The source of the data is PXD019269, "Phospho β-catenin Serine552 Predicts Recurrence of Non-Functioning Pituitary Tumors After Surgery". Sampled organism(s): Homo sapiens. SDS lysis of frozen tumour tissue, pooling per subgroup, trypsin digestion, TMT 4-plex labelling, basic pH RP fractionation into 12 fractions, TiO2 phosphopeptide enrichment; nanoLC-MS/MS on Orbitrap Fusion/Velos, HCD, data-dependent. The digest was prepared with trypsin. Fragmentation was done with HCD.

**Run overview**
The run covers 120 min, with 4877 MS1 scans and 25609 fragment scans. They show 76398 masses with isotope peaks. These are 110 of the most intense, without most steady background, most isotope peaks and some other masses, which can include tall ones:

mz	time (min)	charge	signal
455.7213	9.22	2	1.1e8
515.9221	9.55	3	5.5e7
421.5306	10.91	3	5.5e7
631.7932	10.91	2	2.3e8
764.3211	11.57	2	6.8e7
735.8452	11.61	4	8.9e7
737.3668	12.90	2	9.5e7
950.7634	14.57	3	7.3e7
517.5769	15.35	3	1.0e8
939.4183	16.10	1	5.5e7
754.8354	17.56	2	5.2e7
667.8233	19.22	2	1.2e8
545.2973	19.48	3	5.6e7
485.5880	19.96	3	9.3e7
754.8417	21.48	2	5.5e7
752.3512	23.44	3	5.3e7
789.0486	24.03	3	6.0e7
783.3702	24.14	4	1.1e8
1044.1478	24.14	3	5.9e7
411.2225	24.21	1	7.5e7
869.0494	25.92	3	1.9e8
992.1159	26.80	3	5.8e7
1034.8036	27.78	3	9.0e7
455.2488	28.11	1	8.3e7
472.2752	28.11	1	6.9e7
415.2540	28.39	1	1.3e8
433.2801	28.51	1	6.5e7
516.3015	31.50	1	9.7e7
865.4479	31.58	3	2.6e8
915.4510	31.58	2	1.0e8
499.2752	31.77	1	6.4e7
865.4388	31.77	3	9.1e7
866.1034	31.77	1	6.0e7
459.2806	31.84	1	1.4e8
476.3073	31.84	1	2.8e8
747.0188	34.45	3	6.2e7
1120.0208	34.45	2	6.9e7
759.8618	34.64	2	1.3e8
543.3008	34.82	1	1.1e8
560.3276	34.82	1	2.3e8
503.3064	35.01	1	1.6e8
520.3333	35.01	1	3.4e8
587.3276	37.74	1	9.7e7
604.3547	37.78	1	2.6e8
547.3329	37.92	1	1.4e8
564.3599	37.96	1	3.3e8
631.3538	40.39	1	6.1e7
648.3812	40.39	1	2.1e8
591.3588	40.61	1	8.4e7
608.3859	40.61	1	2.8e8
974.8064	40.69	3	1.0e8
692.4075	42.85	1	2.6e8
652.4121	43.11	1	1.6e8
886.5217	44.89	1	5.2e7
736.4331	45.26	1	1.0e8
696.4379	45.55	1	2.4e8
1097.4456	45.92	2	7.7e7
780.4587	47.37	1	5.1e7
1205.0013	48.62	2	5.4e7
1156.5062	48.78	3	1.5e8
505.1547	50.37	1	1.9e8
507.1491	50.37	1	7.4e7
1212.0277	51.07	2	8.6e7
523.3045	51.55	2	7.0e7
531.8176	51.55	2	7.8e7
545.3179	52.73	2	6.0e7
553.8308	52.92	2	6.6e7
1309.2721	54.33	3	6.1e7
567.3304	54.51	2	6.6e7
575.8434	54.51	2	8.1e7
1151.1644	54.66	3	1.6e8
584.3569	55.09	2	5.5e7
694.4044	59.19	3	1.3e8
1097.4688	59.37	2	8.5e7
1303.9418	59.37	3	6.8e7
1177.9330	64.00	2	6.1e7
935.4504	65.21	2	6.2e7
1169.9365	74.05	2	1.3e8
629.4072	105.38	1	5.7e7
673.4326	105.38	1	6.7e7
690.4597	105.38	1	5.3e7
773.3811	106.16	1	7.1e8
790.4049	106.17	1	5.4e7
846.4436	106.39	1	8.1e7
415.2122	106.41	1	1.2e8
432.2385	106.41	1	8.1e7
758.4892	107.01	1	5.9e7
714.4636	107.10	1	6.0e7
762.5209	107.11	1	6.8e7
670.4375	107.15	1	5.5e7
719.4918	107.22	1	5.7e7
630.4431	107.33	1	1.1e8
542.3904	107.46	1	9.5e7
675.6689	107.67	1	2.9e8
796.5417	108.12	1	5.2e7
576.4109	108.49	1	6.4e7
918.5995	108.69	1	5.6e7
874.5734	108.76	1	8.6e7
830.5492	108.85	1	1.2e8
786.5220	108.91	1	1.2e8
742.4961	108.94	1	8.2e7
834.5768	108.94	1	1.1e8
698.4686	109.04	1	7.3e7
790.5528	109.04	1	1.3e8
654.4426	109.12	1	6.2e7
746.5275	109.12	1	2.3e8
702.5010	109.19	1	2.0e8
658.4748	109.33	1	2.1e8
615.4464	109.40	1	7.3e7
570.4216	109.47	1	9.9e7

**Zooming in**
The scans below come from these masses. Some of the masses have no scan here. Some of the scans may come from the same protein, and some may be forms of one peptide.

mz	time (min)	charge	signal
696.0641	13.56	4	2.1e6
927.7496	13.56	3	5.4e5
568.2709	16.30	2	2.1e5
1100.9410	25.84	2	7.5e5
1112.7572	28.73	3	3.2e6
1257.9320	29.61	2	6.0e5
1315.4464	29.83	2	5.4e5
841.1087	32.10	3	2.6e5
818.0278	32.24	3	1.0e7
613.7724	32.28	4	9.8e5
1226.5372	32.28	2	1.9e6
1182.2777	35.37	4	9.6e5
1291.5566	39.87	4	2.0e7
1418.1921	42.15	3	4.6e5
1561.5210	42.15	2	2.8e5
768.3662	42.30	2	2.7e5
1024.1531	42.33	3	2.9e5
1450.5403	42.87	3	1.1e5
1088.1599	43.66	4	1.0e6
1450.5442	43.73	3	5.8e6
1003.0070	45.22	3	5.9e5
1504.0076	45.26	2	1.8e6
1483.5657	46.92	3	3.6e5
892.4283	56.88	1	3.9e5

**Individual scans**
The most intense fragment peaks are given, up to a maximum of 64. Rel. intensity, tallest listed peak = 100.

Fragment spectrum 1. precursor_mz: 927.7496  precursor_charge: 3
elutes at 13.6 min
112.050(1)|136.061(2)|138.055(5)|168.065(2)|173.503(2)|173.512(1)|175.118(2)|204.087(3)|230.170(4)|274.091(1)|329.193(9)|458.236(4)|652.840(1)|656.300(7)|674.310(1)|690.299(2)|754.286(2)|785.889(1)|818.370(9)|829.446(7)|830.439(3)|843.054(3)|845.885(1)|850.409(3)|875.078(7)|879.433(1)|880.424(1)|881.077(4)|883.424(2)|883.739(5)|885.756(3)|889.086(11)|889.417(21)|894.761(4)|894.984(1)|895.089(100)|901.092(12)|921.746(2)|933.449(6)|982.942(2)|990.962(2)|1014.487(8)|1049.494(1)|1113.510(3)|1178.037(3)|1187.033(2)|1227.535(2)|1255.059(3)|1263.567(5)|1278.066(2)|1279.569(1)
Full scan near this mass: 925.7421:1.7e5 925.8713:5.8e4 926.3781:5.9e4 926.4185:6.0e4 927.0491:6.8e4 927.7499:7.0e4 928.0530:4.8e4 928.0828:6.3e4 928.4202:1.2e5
Putative peptide: (tmt)-GESAEDK(tmt)EHEEGRDS(ph)EEGPR [probable, 90%]
Ion assignments:
ion	m/z
y1 +R	175.118
y3 +GP	329.193
y4 +E	458.236
b6	818.370
b8++ +K(tmt)E	652.840
b10++ +HE	785.889
b11++ +E	850.409
b14++ +GRD	1014.487
y6-H3PO4	656.300
y12-H3PO4++	690.299
y14-H3PO4++	933.449
y15-H3PO4++	990.962
b17-H3PO4++	1178.037
prec-H3PO4+++	895.089
prec-H2O+++	921.746
intact tag	230.170

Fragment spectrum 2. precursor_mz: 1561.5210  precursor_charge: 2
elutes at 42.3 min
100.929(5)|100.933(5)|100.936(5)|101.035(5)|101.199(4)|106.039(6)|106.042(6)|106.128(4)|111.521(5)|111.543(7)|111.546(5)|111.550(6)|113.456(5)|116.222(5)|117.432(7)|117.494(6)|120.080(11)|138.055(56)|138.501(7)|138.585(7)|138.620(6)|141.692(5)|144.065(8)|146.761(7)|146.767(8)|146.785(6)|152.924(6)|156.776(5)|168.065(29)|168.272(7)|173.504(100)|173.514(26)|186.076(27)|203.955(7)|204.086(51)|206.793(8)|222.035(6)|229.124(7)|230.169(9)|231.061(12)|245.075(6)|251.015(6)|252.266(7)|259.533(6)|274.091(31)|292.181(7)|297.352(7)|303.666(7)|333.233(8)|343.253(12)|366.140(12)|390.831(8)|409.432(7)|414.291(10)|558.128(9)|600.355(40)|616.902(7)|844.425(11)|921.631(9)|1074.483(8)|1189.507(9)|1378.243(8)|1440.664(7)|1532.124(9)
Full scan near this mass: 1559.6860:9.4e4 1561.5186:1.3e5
Putative peptide: (tmt)-LAADEDDDDDDEEDDDEDDDDDDFD [favoured, 70%]
Ion assignments:
ion	m/z
b1 +(tmt)-L	343.253
b2 +A	414.291
b4 +AD	600.355
b6 +ED	844.425
b8 +DD	1074.483
b9 +D	1189.507
immonium F	120.080
intact tag	230.169

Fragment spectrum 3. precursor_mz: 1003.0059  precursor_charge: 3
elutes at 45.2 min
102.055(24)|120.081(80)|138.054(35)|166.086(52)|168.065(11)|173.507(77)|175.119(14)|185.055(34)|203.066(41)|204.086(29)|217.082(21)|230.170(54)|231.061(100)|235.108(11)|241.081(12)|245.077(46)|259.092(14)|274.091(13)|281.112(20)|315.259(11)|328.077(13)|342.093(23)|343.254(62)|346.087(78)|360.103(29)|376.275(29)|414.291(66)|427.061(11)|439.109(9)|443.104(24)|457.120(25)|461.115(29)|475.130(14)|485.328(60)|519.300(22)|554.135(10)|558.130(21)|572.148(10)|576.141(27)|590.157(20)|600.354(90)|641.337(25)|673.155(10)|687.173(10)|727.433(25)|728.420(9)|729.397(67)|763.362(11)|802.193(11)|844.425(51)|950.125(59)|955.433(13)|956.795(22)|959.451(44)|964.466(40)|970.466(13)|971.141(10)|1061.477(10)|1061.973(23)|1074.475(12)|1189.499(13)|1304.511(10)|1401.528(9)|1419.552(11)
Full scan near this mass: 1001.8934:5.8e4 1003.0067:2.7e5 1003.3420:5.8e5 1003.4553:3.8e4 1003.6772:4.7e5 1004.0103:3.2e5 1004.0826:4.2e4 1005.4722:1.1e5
Putative peptide: (tmt)-LAADEDDDDDDEEDDDEDDDDDDF [secure, 99%]
Ion assignments:
ion	m/z
y1 +F	166.086
y2 +D	281.112
b1 +(tmt)-L	343.254
b2 +A	414.291
b3 +A	485.328
b4 +D	600.354
b5 +E	729.397
b6 +D	844.425
b7 +D	959.451
b8 +D	1074.475
b9 +D	1189.499
b11 +DD	1419.552
a1	315.259
internal DED-H2O	342.093
internal DDD	346.087
internal DED	360.103
internal DDDD	461.115
internal DEDD	475.130
immonium E	102.055
immonium F	120.081
intact tag	230.170

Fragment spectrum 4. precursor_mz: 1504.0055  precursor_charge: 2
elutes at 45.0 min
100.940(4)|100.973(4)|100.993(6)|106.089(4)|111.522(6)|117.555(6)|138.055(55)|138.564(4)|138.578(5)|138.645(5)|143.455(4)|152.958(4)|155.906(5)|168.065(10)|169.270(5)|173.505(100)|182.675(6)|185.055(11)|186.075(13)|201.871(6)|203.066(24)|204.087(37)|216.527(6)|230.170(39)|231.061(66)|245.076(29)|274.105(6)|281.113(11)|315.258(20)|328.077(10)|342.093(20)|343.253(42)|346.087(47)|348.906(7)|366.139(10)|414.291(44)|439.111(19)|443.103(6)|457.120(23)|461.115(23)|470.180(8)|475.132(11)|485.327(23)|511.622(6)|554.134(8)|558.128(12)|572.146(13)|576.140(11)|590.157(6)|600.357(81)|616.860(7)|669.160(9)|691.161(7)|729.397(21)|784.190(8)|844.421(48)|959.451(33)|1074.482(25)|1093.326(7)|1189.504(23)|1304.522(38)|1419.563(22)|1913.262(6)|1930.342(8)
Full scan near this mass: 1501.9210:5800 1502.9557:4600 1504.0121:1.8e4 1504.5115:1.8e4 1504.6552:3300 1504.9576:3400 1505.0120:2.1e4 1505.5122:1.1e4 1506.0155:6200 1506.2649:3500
The same neutral mass as scan 3, in a different charge state and at about the same time. Recurring here: scan 3's b4, b5, b6, b7, b8, b9, b11 and y2.
Putative peptide: (tmt)-LAADEDDDDDDEEDDDEDDDDDDF [secure, 99%]
Ion assignments:
ion	m/z
y2 +DF	281.113
b1 +(tmt)-L	343.253
b2 +A	414.291
b3 +A	485.327
b4 +D	600.357
b5 +E	729.397
b6 +D	844.421
b7 +D	959.451
b8 +D	1074.482
b9 +D	1189.504
b10 +D	1304.522
b11 +D	1419.563
a1	315.258
internal DDD	346.087
internal DDDD	461.115
internal DEDD	475.132
intact tag	230.170

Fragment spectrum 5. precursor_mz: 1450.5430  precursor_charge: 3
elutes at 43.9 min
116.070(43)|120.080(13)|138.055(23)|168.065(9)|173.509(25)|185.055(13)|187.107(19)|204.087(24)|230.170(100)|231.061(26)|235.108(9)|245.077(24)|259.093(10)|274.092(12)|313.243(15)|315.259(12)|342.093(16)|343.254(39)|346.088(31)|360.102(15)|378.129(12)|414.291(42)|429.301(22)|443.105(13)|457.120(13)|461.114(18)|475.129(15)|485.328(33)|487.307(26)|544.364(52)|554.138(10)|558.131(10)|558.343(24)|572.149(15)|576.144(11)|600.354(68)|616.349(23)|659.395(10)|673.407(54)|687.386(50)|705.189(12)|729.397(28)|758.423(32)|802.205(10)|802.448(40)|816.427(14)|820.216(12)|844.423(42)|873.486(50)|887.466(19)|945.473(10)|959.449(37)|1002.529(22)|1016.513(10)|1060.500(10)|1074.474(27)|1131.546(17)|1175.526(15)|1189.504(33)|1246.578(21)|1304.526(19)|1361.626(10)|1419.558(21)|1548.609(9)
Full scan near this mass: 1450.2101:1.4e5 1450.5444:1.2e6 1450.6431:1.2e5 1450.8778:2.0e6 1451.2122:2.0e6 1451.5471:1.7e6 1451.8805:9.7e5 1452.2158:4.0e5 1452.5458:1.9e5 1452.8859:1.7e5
Against scan 4, this peptide measures about 1342.61 Da heavier. Shared peaks include that scan's b4, b5, b6, b7, b8, b9, b10 and b11.
Putative peptide: (tmt)-LAADEDDDDDDEEDDDEDDDDDDFDDEEAEEK(tmt)AP [secure, 99%]
Ion assignments:
ion	m/z
y1 +P	116.070
y2 +A	187.107
y3 +K(tmt)	544.364
y4 +E	673.407
y5 +E	802.448
y6 +A	873.486
y7 +E	1002.529
y10 +DDE	1361.626
b1 +(tmt)-L	343.254
b2 +A	414.291
b3 +A	485.328
b4 +D	600.354
b5 +E	729.397
b6 +D	844.423
b7 +D	959.449
b8 +D	1074.474
b9 +D	1189.504
b10 +D	1304.526
b11 +D	1419.558
b12 +E	1548.609
a1	315.259
a6	816.427
internal DD	231.061
internal DE	245.077
internal EE	259.093
internal DED-H2O	342.093
internal DDD	346.088
internal DED	360.102
internal DDF	378.129
internal K(tmt)A	429.301
internal DDDD	461.114
internal DEDD	475.129
internal EK(tmt)	487.307
internal EK(tmt)A	558.343
internal EEK(tmt)	616.349
internal AEEK(tmt)	687.386
immonium F	120.080
intact tag	230.170

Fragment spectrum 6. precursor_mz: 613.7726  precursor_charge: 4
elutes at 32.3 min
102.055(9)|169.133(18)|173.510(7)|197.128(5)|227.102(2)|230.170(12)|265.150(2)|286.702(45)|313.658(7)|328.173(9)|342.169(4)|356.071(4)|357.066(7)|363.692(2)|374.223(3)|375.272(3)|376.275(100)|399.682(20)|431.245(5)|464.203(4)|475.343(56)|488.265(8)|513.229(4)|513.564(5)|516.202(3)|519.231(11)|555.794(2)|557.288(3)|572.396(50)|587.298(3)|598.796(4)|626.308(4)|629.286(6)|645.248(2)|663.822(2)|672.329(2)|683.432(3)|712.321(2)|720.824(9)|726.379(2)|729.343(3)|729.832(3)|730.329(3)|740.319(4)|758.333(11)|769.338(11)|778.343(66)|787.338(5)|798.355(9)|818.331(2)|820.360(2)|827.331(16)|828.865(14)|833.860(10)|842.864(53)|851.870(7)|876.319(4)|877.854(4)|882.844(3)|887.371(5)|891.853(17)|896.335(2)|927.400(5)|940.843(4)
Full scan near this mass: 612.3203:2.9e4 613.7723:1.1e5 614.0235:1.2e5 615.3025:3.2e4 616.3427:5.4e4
Putative peptide: (tmt)-GSGGS(ph)S(ph)GDELREDDEPVK(tmt) [secure, 99%]
Ion assignments:
ion	m/z
y1 +K(tmt)	376.275
y2 +V	475.343
y3 +P	572.396
y3++	286.702
b2 +(tmt)-GS	374.223
b3 +G	431.245
b4 +G	488.265
b14++	876.319
b15++ +E	940.843
y4-H2O	683.432
b5-H3PO4	557.288
b8-H3PO4	896.335
b14-H3PO4++	827.331
b15-H3PO4++	891.853
internal PV-CO	169.133
internal PV	197.128
internal EP	227.102
internal REDD	516.202
immonium E	102.055
intact tag	230.170

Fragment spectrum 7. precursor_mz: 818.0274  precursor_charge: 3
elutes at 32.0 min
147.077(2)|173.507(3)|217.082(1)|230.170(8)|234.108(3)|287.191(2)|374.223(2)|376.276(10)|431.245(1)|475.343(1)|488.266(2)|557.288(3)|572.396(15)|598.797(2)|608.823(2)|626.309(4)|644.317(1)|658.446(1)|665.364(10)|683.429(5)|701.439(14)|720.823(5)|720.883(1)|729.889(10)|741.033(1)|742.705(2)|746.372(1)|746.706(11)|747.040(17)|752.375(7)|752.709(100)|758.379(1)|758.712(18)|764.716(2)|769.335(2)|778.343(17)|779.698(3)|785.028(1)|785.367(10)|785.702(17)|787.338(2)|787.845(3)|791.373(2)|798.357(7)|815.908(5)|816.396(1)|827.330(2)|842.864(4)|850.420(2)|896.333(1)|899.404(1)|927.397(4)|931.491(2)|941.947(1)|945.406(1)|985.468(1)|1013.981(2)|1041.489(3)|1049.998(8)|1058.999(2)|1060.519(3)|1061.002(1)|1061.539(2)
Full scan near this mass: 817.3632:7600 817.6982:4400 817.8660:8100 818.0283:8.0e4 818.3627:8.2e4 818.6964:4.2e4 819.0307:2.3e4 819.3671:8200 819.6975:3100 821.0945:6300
Same neutral mass as scan 6, in a different charge state and at about the same time. The peaks in common include scan 6's b2, b3, b4, y1, y2 and y3.
Putative peptide: (tmt)-GSGGS(ph)S(ph)GDELREDDEPVK(tmt) [secure, 99%]
Ion assignments:
ion	m/z
y1 +K(tmt)	376.276
y2 +V	475.343
y3 +P	572.396
y4 +E	701.439
y6 +DD	931.491
y8++ +RE	608.823
y9++ +L	665.364
y10++ +E	729.889
y12++ +GD	815.908
y13++ +S(ph)	899.404
b1 +(tmt)-G	287.191
b2 +S	374.223
b3 +G	431.245
b4 +G	488.266
y4-H2O	683.429
y10-H2O++	720.883
y13-H3PO4++	850.420
b5-H3PO4	557.288
b8-H3PO4	896.333
b14-H3PO4++	827.330
prec-H3PO4+++	785.367
intact tag	230.170
prec-H3PO4+++ isotope	785.702

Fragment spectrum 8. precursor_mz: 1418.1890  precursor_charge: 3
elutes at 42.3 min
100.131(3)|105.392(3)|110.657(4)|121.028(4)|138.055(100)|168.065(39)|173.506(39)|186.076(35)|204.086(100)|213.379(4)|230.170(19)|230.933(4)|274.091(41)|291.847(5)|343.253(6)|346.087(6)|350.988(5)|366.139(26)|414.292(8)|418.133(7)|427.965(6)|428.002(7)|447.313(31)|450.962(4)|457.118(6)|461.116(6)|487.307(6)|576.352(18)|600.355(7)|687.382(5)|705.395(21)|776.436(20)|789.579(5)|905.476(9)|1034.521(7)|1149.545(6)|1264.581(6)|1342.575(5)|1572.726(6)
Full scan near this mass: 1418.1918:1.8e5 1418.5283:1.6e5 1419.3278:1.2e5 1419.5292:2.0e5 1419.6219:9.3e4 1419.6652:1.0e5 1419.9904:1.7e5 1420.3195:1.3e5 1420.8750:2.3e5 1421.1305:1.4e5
Compared with scan 5, this peptide measures about 97.06 Da lighter. Shared peaks include scan 5's b1, b2 and b4. Moved by the same mass: scan 5's y3 to 447.313 (y2 here), y4 to 576.352 (y3 here), y5 to 705.395 (y4 here), y6 to 776.436 (y5 here), y7 to 905.476 (y6 here).
Putative peptide: (tmt)-LAADEDDDDDDEEDDDEDDDDDDFDDEEAEEK(tmt)A [probable, 90%]
Ion assignments:
ion	m/z
y2 +K(tmt)A	447.313
y3 +E	576.352
y4 +E	705.395
y5 +A	776.436
y6 +E	905.476
y7 +E	1034.521
y8 +D	1149.545
y9 +D	1264.581
b1 +(tmt)-L	343.253
b2 +A	414.292
b4 +AD	600.355
y4-H2O	687.382
internal DDD	346.087
internal DDDD	461.116
intact tag	230.170

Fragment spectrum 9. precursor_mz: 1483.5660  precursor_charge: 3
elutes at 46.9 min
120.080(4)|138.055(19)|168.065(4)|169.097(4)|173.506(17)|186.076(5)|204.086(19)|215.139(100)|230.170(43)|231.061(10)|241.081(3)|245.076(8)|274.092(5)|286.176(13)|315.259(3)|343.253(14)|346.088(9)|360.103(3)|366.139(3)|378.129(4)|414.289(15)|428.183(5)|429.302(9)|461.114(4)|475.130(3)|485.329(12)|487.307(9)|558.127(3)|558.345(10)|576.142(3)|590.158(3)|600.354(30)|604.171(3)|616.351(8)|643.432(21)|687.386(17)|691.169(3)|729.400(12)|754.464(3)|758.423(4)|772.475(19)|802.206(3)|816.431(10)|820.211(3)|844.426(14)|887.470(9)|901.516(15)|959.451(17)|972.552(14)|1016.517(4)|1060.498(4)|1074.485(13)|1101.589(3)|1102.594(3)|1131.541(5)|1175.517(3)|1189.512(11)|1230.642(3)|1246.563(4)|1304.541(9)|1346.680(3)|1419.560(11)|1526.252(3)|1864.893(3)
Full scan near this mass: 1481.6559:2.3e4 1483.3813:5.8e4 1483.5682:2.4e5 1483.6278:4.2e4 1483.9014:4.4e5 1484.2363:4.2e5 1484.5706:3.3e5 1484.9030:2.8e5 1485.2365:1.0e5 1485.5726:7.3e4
Relative to scan 5, the neutral mass is about 99.07 Da heavier. Recurring here: that scan's b4, b5, b6, b7, b8, b9, b10 and b11. Shifted by that mass: scan 5's y1 to 215.139 (y2 here), y2 to 286.176 (y3 here), y3 to 643.432 (y4 here), y4 to 772.475 (y5 here), y5 to 901.516 (y6 here).
Putative peptide: (tmt)-LAADEDDDDDDEEDDDEDDDDDDFDDEEAEEK(tmt)APV [secure, 99%]
Ion assignments:
ion	m/z
y2 +PV	215.139
y3 +A	286.176
y4 +K(tmt)	643.432
y5 +E	772.475
y6 +E	901.516
y7 +A	972.552
y8 +E	1101.589
y9 +E	1230.642
b1 +(tmt)-L	343.253
b2 +A	414.289
b3 +A	485.329
b4 +D	600.354
b5 +E	729.400
b6 +D	844.426
b7 +D	959.451
b8 +D	1074.485
b9 +D	1189.512
b10 +D	1304.541
b11 +D	1419.560
y5-H2O	754.464
a1	315.259
a6	816.431
internal AP	169.097
internal DD	231.061
internal DE	245.076
internal DDD	346.088
internal DED	360.103
internal DDF	378.129
internal K(tmt)A	429.302
internal DDDD	461.114
internal DEDD	475.130
internal EK(tmt)	487.307
internal EK(tmt)A	558.345
internal EEK(tmt)	616.351
internal AEEK(tmt)	687.386
immonium F	120.080
intact tag	230.170
y8 isotope	1102.594

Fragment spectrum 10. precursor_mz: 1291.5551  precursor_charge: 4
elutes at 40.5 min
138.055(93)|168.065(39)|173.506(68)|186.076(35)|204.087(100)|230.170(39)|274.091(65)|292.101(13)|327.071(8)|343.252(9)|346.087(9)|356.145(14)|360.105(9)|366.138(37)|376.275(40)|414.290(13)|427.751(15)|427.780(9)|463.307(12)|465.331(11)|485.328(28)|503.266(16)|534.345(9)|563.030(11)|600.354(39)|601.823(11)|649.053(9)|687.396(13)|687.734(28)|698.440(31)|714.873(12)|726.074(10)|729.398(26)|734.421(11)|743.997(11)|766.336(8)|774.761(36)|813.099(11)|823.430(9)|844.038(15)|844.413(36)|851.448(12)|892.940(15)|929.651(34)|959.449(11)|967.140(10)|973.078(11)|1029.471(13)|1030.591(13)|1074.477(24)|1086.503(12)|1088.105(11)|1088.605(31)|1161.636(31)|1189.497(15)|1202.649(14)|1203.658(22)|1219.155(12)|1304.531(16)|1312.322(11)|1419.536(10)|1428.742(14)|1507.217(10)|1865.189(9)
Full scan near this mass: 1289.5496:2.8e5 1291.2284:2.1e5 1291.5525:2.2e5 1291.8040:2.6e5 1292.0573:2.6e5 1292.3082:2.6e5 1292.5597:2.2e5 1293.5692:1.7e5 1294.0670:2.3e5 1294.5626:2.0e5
Compared with scan 9, this peptide measures about 714.52 Da heavier. Recurring here: scan 9's b4, b5, b6, b7, b8, b9, b10 and b11. Shifted by that mass: scan 9's y2 to 929.651 (y4 here).
Putative peptide: (tmt)-LAADEDDDDDDEEDDDEDDDDDDFDDEEAEEK(tmt)APVK(tmt)K(tmt) [secure, 99%]
Ion assignments:
ion	m/z
y1 +K(tmt)	376.275
y4 +PVK(tmt)	929.651
y4++	465.331
y7++ +EK(tmt)A	743.997
y9++ +AE	844.038
y9+++	563.030
y11++ +EE	973.078
y11+++	649.053
y12++ +D	1030.591
y12+++	687.396
y13++ +D	1088.105
y14++ +F	1161.636
y14+++	774.761
y15++ +D	1219.155
y15+++	813.099
y16+++ +D	851.448
b1 +(tmt)-L	343.252
b2 +A	414.290
b3 +A	485.328
b4 +D	600.354
b5 +E	729.398
b6 +D	844.413
b7 +D	959.449
b8 +D	1074.477
b9 +D	1189.497
b10 +D	1304.531
b11 +D	1419.536
internal DDD	346.087
internal DED	360.105
intact tag	230.170
y12+++ isotope	687.734

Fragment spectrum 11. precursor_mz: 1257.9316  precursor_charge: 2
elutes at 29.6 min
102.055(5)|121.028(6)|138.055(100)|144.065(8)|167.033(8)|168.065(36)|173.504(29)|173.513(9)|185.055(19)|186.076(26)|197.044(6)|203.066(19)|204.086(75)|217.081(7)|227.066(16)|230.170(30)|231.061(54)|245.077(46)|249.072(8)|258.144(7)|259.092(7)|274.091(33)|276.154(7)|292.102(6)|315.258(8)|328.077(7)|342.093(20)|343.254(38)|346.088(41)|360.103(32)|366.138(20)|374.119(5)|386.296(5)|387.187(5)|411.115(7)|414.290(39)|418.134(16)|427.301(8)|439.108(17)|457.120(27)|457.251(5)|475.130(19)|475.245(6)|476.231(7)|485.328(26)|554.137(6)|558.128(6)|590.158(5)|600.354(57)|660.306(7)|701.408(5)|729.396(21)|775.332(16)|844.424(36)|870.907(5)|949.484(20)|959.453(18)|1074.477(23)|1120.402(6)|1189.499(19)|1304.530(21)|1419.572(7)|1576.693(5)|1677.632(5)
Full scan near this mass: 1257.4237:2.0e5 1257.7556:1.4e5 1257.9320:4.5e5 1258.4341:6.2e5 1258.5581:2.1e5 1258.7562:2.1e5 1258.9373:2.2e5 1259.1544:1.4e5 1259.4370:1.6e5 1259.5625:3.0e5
Compared with scan 3, this peptide measures about 492.15 Da lighter. Recurring here: scan 3's b2, b3, b4, b5, b6, b7, b8 and b9.
Putative peptide: (tmt)-LAADEDDDDDDEEDDDEDDD [secure, 99%]
Ion assignments:
ion	m/z
y2 +DD	249.072
b1 +(tmt)-L	343.254
b2 +A	414.290
b3 +A	485.328
b4 +D	600.354
b5 +E	729.396
b6 +D	844.424
b7 +D	959.453
b8 +D	1074.477
b9 +D	1189.499
b10 +D	1304.530
b13 +DEE	1677.632
y2-H2O	231.061
y3-H2O	346.088
y4-H2O	475.130
y5-H2O	590.158
a1	315.258
a2	386.296
internal DED-H2O	342.093
internal DED	360.103
internal DEE	374.119
immonium E	102.055
intact tag	230.170

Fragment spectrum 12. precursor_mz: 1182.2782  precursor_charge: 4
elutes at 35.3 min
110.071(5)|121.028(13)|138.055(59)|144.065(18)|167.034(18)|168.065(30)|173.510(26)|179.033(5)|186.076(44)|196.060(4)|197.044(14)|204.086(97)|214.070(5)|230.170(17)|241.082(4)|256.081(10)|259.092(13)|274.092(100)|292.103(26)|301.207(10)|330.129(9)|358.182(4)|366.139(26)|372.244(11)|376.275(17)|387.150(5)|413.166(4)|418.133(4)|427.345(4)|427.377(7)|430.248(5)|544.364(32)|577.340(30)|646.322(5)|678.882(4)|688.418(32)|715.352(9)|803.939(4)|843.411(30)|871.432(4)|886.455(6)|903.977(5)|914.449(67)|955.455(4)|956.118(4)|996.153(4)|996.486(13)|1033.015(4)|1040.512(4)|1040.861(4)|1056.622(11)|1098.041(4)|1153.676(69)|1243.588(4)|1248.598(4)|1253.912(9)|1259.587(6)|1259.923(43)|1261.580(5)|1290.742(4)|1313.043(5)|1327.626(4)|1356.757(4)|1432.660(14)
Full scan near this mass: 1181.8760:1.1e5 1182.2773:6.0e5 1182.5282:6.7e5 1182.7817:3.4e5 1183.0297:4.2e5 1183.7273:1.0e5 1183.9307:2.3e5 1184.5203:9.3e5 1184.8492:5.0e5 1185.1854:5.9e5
Putative peptide: unassigned

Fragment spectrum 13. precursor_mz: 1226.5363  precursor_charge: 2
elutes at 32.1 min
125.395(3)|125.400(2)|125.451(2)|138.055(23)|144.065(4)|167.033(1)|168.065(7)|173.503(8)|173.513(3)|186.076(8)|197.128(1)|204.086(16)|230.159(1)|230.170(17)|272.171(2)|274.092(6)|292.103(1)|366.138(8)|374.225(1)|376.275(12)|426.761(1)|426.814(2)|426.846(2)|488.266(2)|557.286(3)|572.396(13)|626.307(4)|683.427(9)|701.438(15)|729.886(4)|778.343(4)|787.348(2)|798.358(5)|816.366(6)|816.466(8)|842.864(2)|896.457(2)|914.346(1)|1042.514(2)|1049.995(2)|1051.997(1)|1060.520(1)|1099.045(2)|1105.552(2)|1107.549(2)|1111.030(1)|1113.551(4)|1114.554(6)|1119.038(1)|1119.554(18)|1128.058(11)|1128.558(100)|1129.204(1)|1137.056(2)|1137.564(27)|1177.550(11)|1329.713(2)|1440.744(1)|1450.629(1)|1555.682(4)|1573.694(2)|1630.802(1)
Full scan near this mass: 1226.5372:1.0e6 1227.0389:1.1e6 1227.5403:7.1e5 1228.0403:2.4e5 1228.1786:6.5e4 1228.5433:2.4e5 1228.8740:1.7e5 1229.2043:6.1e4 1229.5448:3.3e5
Same neutral mass as scan 7, in a different charge state and at about the same time. The peaks in common include that scan's b2, b4, y1, y3, y4 and y10++.
Putative peptide: (tmt)-GSGGS(ph)S(ph)GDELREDDEPVK(tmt) [secure, 99%]
Ion assignments:
ion	m/z
y1 +K(tmt)	376.275
y3 +PV	572.396
y4 +E	701.438
y5 +D	816.466
y9	1329.713
y10++ +E	729.886
y12 +GD	1630.802
b2 +(tmt)-GS	374.225
b4 +GG	488.266
y4-H2O	683.427
y7-H2O	1042.514
y10-H2O	1440.744
b5-H3PO4	557.286
prec-H3PO4++	1177.550
intact tag	230.170

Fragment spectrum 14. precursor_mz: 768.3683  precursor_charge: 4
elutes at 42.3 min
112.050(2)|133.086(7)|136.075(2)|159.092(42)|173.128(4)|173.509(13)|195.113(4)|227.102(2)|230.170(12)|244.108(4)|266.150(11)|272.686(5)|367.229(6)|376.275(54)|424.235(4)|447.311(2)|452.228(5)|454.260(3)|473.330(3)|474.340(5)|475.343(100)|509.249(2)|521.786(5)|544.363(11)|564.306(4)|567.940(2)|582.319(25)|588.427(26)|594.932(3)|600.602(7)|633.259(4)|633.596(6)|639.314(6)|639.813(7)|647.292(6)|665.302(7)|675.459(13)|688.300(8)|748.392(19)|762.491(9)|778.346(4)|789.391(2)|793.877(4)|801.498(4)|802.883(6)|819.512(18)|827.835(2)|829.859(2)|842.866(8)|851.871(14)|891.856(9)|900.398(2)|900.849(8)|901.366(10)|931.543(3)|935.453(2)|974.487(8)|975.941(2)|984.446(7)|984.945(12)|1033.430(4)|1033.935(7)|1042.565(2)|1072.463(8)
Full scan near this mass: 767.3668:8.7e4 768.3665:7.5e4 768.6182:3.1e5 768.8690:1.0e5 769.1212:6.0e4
Putative peptide: (tmt)-HSQPS(ph)PEPHS(ph)PTEPPAWGSSIVK(tmt) [secure, 98%]
Ion assignments:
ion	m/z
y1 +K(tmt)	376.275
y2 +V	475.343
y3 +I	588.427
y4 +S	675.459
y5 +S	762.491
y6 +G	819.512
b1 +(tmt)-H	367.229
b2 +S	454.260
b3 +Q	582.319
b7	1072.463
b14+++	633.259
b16++ +PA	1033.430
y6-H2O	801.498
b3-H2O	564.306
b5-H3PO4	748.392
b7-H3PO4	974.487
b10-H3PO4++	688.300
b13-H3PO4++	851.871
b13-H2O++	891.856
b14-H3PO4++	900.398
b16-H3PO4++	984.446
internal PP	195.113
internal PE	227.102
internal WG	244.108
internal PPA	266.150
internal PPAW	452.228
internal PPAWG	509.249
immonium W	159.092
intact tag	230.170
b14+++ isotope	633.596
b16-H3PO4++ isotope	984.945
b16++ isotope	1033.935

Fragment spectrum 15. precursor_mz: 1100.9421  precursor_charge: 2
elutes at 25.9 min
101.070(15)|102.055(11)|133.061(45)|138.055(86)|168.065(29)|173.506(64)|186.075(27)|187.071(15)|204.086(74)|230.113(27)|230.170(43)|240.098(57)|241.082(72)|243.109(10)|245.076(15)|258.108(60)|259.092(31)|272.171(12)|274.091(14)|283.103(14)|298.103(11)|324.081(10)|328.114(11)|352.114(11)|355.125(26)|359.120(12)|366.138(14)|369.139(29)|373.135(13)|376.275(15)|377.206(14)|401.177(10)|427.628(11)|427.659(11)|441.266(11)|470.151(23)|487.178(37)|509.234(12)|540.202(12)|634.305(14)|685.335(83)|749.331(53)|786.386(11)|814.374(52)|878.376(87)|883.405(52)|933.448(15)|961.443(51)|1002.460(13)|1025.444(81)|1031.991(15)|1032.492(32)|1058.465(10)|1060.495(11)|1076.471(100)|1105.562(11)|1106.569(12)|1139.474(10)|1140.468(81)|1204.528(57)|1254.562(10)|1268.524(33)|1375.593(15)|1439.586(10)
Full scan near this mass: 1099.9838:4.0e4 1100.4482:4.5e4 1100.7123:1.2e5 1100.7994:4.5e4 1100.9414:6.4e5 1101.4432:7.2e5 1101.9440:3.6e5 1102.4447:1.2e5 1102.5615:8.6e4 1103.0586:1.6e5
Putative peptide: no reliable match

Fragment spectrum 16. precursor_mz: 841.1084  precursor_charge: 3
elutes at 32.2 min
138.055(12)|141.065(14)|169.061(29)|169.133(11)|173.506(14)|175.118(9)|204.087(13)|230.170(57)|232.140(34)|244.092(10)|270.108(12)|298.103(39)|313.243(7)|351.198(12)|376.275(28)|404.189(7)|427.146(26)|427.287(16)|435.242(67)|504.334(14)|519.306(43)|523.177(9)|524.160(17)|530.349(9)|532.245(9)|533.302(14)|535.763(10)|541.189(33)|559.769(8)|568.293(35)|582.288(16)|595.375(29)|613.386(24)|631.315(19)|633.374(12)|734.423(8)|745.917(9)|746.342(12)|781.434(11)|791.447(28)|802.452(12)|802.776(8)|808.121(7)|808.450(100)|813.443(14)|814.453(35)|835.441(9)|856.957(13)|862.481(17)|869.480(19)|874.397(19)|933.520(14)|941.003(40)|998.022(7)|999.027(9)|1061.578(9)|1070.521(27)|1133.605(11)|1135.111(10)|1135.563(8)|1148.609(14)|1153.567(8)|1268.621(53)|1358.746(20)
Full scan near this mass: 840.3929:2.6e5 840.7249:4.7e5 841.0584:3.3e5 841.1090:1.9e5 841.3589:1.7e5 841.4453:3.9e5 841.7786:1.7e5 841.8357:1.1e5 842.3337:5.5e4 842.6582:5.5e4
Putative peptide: (tmt)-NNSRVS(ph)PVPLSGAAAGTEQK(tmt) [secure, 98%]
Ion assignments:
ion	m/z
y1 +K(tmt)	376.275
y2 +Q	504.334
y3 +E	633.374
y4 +T	734.423
y5 +G	791.447
y6 +A	862.481
y7 +A	933.520
y9 +GA	1061.578
y10 +S	1148.609
y12 +PL	1358.746
b4++	351.198
b8++	582.288
b6-H3PO4	869.480
b6-H3PO4++	435.242
b8-H3PO4++	533.302
b13-H3PO4++	745.917
b14-H3PO4++	781.434
prec-H3PO4+++	808.450
prec-NH3+++	835.441
intact tag	230.170

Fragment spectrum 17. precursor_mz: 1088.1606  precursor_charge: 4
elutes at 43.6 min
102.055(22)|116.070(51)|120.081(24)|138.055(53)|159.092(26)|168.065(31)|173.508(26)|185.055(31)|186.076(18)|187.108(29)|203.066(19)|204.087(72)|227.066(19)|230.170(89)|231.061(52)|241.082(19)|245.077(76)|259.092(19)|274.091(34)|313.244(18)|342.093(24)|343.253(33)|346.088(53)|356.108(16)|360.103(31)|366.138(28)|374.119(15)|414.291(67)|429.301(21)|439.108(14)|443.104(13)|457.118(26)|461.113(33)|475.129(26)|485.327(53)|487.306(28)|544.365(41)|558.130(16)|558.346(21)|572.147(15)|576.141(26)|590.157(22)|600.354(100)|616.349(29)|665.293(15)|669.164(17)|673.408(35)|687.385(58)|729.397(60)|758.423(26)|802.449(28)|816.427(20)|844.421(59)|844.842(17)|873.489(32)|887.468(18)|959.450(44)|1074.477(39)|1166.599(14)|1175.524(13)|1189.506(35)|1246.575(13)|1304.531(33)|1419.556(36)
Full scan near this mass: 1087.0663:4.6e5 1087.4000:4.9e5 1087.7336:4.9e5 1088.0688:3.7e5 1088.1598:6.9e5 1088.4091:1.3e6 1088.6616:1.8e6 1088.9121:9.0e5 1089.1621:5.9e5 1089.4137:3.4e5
The same neutral mass as scan 5, at another charge and at about the same time. The peaks in common include that scan's b10, b11, y1, y2, y3, y4, y5 and y6.
Putative peptide: (tmt)-LAADEDDDDDDEEDDDEDDDDDDFDDEEAEEK(tmt)AP [secure, 99%]
Ion assignments:
ion	m/z
y1 +P	116.070
y2 +A	187.108
y3 +K(tmt)	544.365
y4 +E	673.408
y5 +E	802.449
y6 +A	873.489
b1 +(tmt)-L	343.253
b2 +A	414.291
b3 +A	485.327
b4 +D	600.354
b5 +E	729.397
b6 +D	844.421
b7 +D	959.450
b8 +D	1074.477
b9 +D	1189.506
b10 +D	1304.531
b11 +D	1419.556
a6	816.427
internal DED-H2O	342.093
internal DDD	346.088
internal DEE-H2O	356.108
internal DED	360.103
internal DEE	374.119
internal DDDD	461.113
internal DEDD	475.129
internal EK(tmt)A	558.346
internal EEK(tmt)	616.349
internal AEEK(tmt)	687.385
immonium E	102.055
immonium F	120.081
intact tag	230.170

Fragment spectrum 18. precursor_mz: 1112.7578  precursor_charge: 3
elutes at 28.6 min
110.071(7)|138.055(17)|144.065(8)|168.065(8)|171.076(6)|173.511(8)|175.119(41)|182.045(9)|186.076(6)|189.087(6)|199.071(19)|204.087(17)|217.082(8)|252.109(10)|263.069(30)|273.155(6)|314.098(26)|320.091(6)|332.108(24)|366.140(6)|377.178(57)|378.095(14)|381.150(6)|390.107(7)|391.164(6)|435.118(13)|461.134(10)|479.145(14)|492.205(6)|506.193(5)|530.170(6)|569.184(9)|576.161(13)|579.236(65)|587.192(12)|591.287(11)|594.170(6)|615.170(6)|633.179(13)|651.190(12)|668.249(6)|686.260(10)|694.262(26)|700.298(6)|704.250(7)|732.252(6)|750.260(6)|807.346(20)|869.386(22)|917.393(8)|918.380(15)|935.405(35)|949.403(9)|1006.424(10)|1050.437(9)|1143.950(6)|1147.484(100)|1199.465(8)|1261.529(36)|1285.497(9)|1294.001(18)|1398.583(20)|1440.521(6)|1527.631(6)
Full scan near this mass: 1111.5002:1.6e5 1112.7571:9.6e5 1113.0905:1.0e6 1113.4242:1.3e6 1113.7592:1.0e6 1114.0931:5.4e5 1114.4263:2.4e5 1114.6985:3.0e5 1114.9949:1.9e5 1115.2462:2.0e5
Putative peptide: DTDM(ox)DGVGDQC(cam)DNC(cam)PLEHNPDQLDSDSDR [secure, 99%]
Ion assignments:
ion	m/z
y1 +R	175.119
y3 +SD	377.178
y4 +D	492.205
y5 +S	579.236
y6 +D	694.262
y7 +L	807.346
y8 +Q	935.405
y9 +D	1050.437
y10 +P	1147.484
y11 +N	1261.529
y12 +H	1398.583
y13 +E	1527.631
y15++ +PL	869.386
y16++ +C(cam)	949.403
y17++ +N	1006.424
y19++ +C(cam)D	1143.950
y22++ +GDQ	1294.001
b2 +DT	217.082
b3 +D	332.108
b4 +M(ox)	479.145
b5 +D	594.170
b6 +G	651.190
b7 +V	750.260
y8-H2O	917.393
y8-NH3	918.380
y20-NH3++	1199.465
y22-NH3++	1285.497
b2-H2O	199.071
b3-H2O	314.098
b4-H2O	461.134
b5-CH4SO	530.170
b5-H2O	576.161
b6-CH4SO	587.192
b6-H2O	633.179
b7-CH4SO	686.260
b7-H2O	732.252
a2	189.087
internal HN	252.109
internal DM(ox)	263.069
internal M(ox)DG	320.091
internal DM(ox)D	378.095
internal EHN	381.150
internal C(cam)DN	390.107
internal DM(ox)DG	435.118
internal PLEHN	591.287
immonium H	110.071

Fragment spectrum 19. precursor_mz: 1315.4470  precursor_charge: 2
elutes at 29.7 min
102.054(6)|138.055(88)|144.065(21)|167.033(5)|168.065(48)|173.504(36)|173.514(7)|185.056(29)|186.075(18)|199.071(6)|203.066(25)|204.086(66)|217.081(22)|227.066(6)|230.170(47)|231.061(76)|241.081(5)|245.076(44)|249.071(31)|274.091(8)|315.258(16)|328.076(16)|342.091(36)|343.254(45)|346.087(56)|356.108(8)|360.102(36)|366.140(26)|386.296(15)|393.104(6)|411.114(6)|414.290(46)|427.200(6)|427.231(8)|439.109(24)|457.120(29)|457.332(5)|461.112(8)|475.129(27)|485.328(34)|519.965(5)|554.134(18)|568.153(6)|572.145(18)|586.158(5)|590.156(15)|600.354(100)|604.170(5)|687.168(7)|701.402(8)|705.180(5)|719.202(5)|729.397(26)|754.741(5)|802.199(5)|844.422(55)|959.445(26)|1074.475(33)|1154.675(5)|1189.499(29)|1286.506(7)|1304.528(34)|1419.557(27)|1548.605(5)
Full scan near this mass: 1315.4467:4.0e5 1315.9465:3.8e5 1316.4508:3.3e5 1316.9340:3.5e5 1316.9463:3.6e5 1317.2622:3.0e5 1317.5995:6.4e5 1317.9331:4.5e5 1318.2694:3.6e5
Compared with scan 11, this peptide measures about 115.03 Da heavier. Recurring here: scan 11's b4, b5, b6, b7, b8, b9, b10 and y2.
Putative peptide: (tmt)-LAADEDDDDDDEEDDDEDDDD [secure, 99%]
Ion assignments:
ion	m/z
y2 +DD	249.071
b1 +(tmt)-L	343.254
b2 +A	414.290
b3 +A	485.328
b4 +D	600.354
b5 +E	729.397
b6 +D	844.422
b7 +D	959.445
b8 +D	1074.475
b9 +D	1189.499
b10 +D	1304.528
b11 +D	1419.557
b12 +E	1548.605
y2-H2O	231.061
y3-H2O	346.087
y4-H2O	461.112
y5-H2O	590.156
y6-H2O	705.180
a1	315.258
a2	386.296
a3	457.332
a5	701.402
internal DE-CO	217.081
internal DE-H2O	227.066
internal DE	245.076
internal DED-H2O	342.091
internal DED	360.102
internal DEDD	475.129
immonium E	102.054
intact tag	230.170

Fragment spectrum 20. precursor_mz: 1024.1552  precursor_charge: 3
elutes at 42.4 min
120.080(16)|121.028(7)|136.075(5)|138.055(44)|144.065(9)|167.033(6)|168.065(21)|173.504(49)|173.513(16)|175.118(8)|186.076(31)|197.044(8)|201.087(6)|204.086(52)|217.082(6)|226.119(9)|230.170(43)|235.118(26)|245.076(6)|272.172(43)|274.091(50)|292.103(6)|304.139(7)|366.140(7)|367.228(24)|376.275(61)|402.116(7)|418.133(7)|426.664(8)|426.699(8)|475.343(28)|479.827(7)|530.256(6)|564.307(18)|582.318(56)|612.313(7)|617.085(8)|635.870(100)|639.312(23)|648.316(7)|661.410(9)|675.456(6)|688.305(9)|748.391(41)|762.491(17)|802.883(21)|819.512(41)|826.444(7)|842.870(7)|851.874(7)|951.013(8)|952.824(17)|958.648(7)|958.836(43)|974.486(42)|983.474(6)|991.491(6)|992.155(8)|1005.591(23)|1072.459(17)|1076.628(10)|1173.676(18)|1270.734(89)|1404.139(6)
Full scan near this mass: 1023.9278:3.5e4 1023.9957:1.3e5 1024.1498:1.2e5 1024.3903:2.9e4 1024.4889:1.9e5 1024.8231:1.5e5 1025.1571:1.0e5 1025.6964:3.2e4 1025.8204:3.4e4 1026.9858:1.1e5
The same neutral mass as scan 14, at another charge and at about the same time. Shared peaks include that scan's b1, b3, b7, y1, y2, y4, y5 and y6.
Putative peptide: (tmt)-HSQPS(ph)PEPHS(ph)PTEPPAWGSSIVK(tmt) [probable, 95%]
Ion assignments:
ion	m/z
y1 +K(tmt)	376.275
y2 +V	475.343
y4 +SI	675.456
y5 +S	762.491
y6 +G	819.512
y7 +W	1005.591
y8 +A	1076.628
y9 +P	1173.676
y10 +P	1270.734
y10++	635.870
b1 +(tmt)-H	367.228
b3 +SQ	582.318
b7	1072.459
y16-H3PO4++	951.013
b3-H2O	564.307
b5-H3PO4	748.391
b7-H3PO4	974.486
b10-H3PO4++	688.305
b13-H3PO4++	851.874
prec-H3PO4+++	991.491
internal QP	226.119
internal PH	235.118
internal PHS(ph)	402.116
intact tag	230.170

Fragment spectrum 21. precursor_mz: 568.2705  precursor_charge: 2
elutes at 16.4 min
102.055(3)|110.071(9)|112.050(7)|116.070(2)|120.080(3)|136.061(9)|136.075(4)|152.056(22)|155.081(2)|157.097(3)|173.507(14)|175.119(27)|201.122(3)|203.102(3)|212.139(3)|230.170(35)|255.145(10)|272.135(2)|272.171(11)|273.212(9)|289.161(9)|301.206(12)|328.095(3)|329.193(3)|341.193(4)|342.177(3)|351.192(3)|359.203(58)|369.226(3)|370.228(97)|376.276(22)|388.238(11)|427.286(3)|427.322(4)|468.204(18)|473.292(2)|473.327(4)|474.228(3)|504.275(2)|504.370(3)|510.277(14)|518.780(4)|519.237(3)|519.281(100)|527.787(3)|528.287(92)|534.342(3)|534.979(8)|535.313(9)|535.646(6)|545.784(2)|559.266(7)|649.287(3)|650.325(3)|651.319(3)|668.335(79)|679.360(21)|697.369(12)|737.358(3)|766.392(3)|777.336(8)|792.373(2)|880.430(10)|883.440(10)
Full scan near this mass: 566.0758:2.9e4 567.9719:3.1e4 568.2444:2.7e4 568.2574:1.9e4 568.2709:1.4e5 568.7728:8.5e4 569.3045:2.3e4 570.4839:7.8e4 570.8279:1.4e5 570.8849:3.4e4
Putative peptide: (tmt)-AS(ph)PPDSPR [secure, 99%]
Ion assignments:
ion	m/z
y1 +R	175.119
y2 +P	272.171
y3 +S	359.203
y4 +D	474.228
y6 +PP	668.335
b1 +(tmt)-A	301.206
b2 +S(ph)	468.204
b5 +PPD	777.336
y2-NH3	255.145
y3-H2O	341.193
y3-NH3	342.177
y6-H2O	650.325
y7-H3PO4	737.358
b2-H3PO4	370.228
b5-H3PO4	679.360
b6-H3PO4	766.392
a1	273.212
prec-H3PO4++	519.281
prec-H2O++	559.266
intact tag	230.170

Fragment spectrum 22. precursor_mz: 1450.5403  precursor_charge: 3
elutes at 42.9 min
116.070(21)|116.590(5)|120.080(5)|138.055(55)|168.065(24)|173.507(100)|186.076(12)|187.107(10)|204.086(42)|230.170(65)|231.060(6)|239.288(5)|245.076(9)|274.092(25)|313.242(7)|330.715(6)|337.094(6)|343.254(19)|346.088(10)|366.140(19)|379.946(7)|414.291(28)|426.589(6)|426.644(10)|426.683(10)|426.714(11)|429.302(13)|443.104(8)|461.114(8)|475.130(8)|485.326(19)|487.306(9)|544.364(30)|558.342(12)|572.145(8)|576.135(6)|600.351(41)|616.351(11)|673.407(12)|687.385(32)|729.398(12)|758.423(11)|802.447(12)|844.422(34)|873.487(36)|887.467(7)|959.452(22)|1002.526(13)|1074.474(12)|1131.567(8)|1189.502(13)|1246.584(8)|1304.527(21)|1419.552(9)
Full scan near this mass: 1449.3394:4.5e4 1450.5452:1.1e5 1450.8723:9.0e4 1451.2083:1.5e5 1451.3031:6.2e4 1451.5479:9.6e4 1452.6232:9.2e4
The same precursor as scan 5. The peaks in common include that scan's b11, y1, y2, y3, y4, y5, y6 and y7.
Putative peptide: (tmt)-LAADEDDDDDDEEDDDEDDDDDDFDDEEAEEK(tmt)AP [secure, 99%]
Ion assignments:
ion	m/z
y1 +P	116.070
y2 +A	187.107
y3 +K(tmt)	544.364
y4 +E	673.407
y5 +E	802.447
y6 +A	873.487
y7 +E	1002.526
y8 +E	1131.567
y9 +D	1246.584
b1 +(tmt)-L	343.254
b2 +A	414.291
b3 +A	485.326
b4 +D	600.351
b5 +E	729.398
b6 +D	844.422
b7 +D	959.452
b8 +D	1074.474
b9 +D	1189.502
b10 +D	1304.527
b11 +D	1419.552
internal DD	231.060
internal DE	245.076
internal DDD	346.088
internal K(tmt)A	429.302
internal DDDD	461.114
internal DEDD	475.130
internal EK(tmt)	487.306
internal EK(tmt)A	558.342
internal EEK(tmt)	616.351
internal AEEK(tmt)	687.385
immonium F	120.080
intact tag	230.170

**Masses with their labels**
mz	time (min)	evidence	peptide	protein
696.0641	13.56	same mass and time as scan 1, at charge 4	(tmt)-GESAEDK(tmt)EHEEGRDS(ph)EEGPR	HDGFL2
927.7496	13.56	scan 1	(tmt)-GESAEDK(tmt)EHEEGRDS(ph)EEGPR	HDGFL2
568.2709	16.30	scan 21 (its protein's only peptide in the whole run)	(tmt)-AS(ph)PPDSPR	RIMS1 (rests on one peptide)
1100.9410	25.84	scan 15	unknown	-
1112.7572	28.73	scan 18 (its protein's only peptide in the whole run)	DTDM(ox)DGVGDQC(cam)DNC(cam)PLEHNPDQLDSDSDR	THBS1 (rests on one peptide)
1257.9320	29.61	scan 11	(tmt)-LAADEDDDDDDEEDDDEDDD	NPM1
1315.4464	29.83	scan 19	(tmt)-LAADEDDDDDDEEDDDEDDDD	NPM1
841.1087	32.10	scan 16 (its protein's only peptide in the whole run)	(tmt)-NNSRVS(ph)PVPLSGAAAGTEQK(tmt)	ZNF462 (rests on one peptide)
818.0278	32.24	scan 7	(tmt)-GSGGS(ph)S(ph)GDELREDDEPVK(tmt)	HDGFL2
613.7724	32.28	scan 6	(tmt)-GSGGS(ph)S(ph)GDELREDDEPVK(tmt)	HDGFL2
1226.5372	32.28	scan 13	(tmt)-GSGGS(ph)S(ph)GDELREDDEPVK(tmt)	HDGFL2
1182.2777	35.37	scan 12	unknown	-
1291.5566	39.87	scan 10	(tmt)-LAADEDDDDDDEEDDDEDDDDDDFDDEEAEEK(tmt)APVK(tmt)K(tmt)	NPM1
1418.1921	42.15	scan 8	(tmt)-LAADEDDDDDDEEDDDEDDDDDDFDDEEAEEK(tmt)A	NPM1
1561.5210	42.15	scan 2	(tmt)-LAADEDDDDDDEEDDDEDDDDDDFD (uncertain)	NPM1, if the peptide is right
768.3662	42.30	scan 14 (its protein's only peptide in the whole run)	(tmt)-HSQPS(ph)PEPHS(ph)PTEPPAWGSSIVK(tmt)	DENND4C (rests on one peptide)
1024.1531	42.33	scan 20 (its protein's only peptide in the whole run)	(tmt)-HSQPS(ph)PEPHS(ph)PTEPPAWGSSIVK(tmt)	DENND4C (rests on one peptide)
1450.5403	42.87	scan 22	(tmt)-LAADEDDDDDDEEDDDEDDDDDDFDDEEAEEK(tmt)AP	NPM1
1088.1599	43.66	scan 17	(tmt)-LAADEDDDDDDEEDDDEDDDDDDFDDEEAEEK(tmt)AP	NPM1
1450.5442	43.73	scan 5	(tmt)-LAADEDDDDDDEEDDDEDDDDDDFDDEEAEEK(tmt)AP	NPM1
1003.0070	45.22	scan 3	(tmt)-LAADEDDDDDDEEDDDEDDDDDDF	NPM1
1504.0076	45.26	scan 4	(tmt)-LAADEDDDDDDEEDDDEDDDDDDF	NPM1
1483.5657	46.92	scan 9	(tmt)-LAADEDDDDDDEEDDDEDDDDDDFDDEEAEEK(tmt)APV	NPM1
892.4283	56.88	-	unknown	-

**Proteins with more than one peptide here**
- Scans 1, 6, 7 and 13: 2 peptides of Hepatoma-derived growth factor-related protein 2 (HDGFL2, Q7Z4V5). These scans cover residues 365-382 and 611-630 of its 671 residues.
- Scans 3, 4, 5, 8, 9, 10, 11, 17, 19 and 22: 7 peptides of Nucleophosmin (NPM1, P06748). These scans cover residues 158-194 of its 294 residues. Scan 2 may belong here too.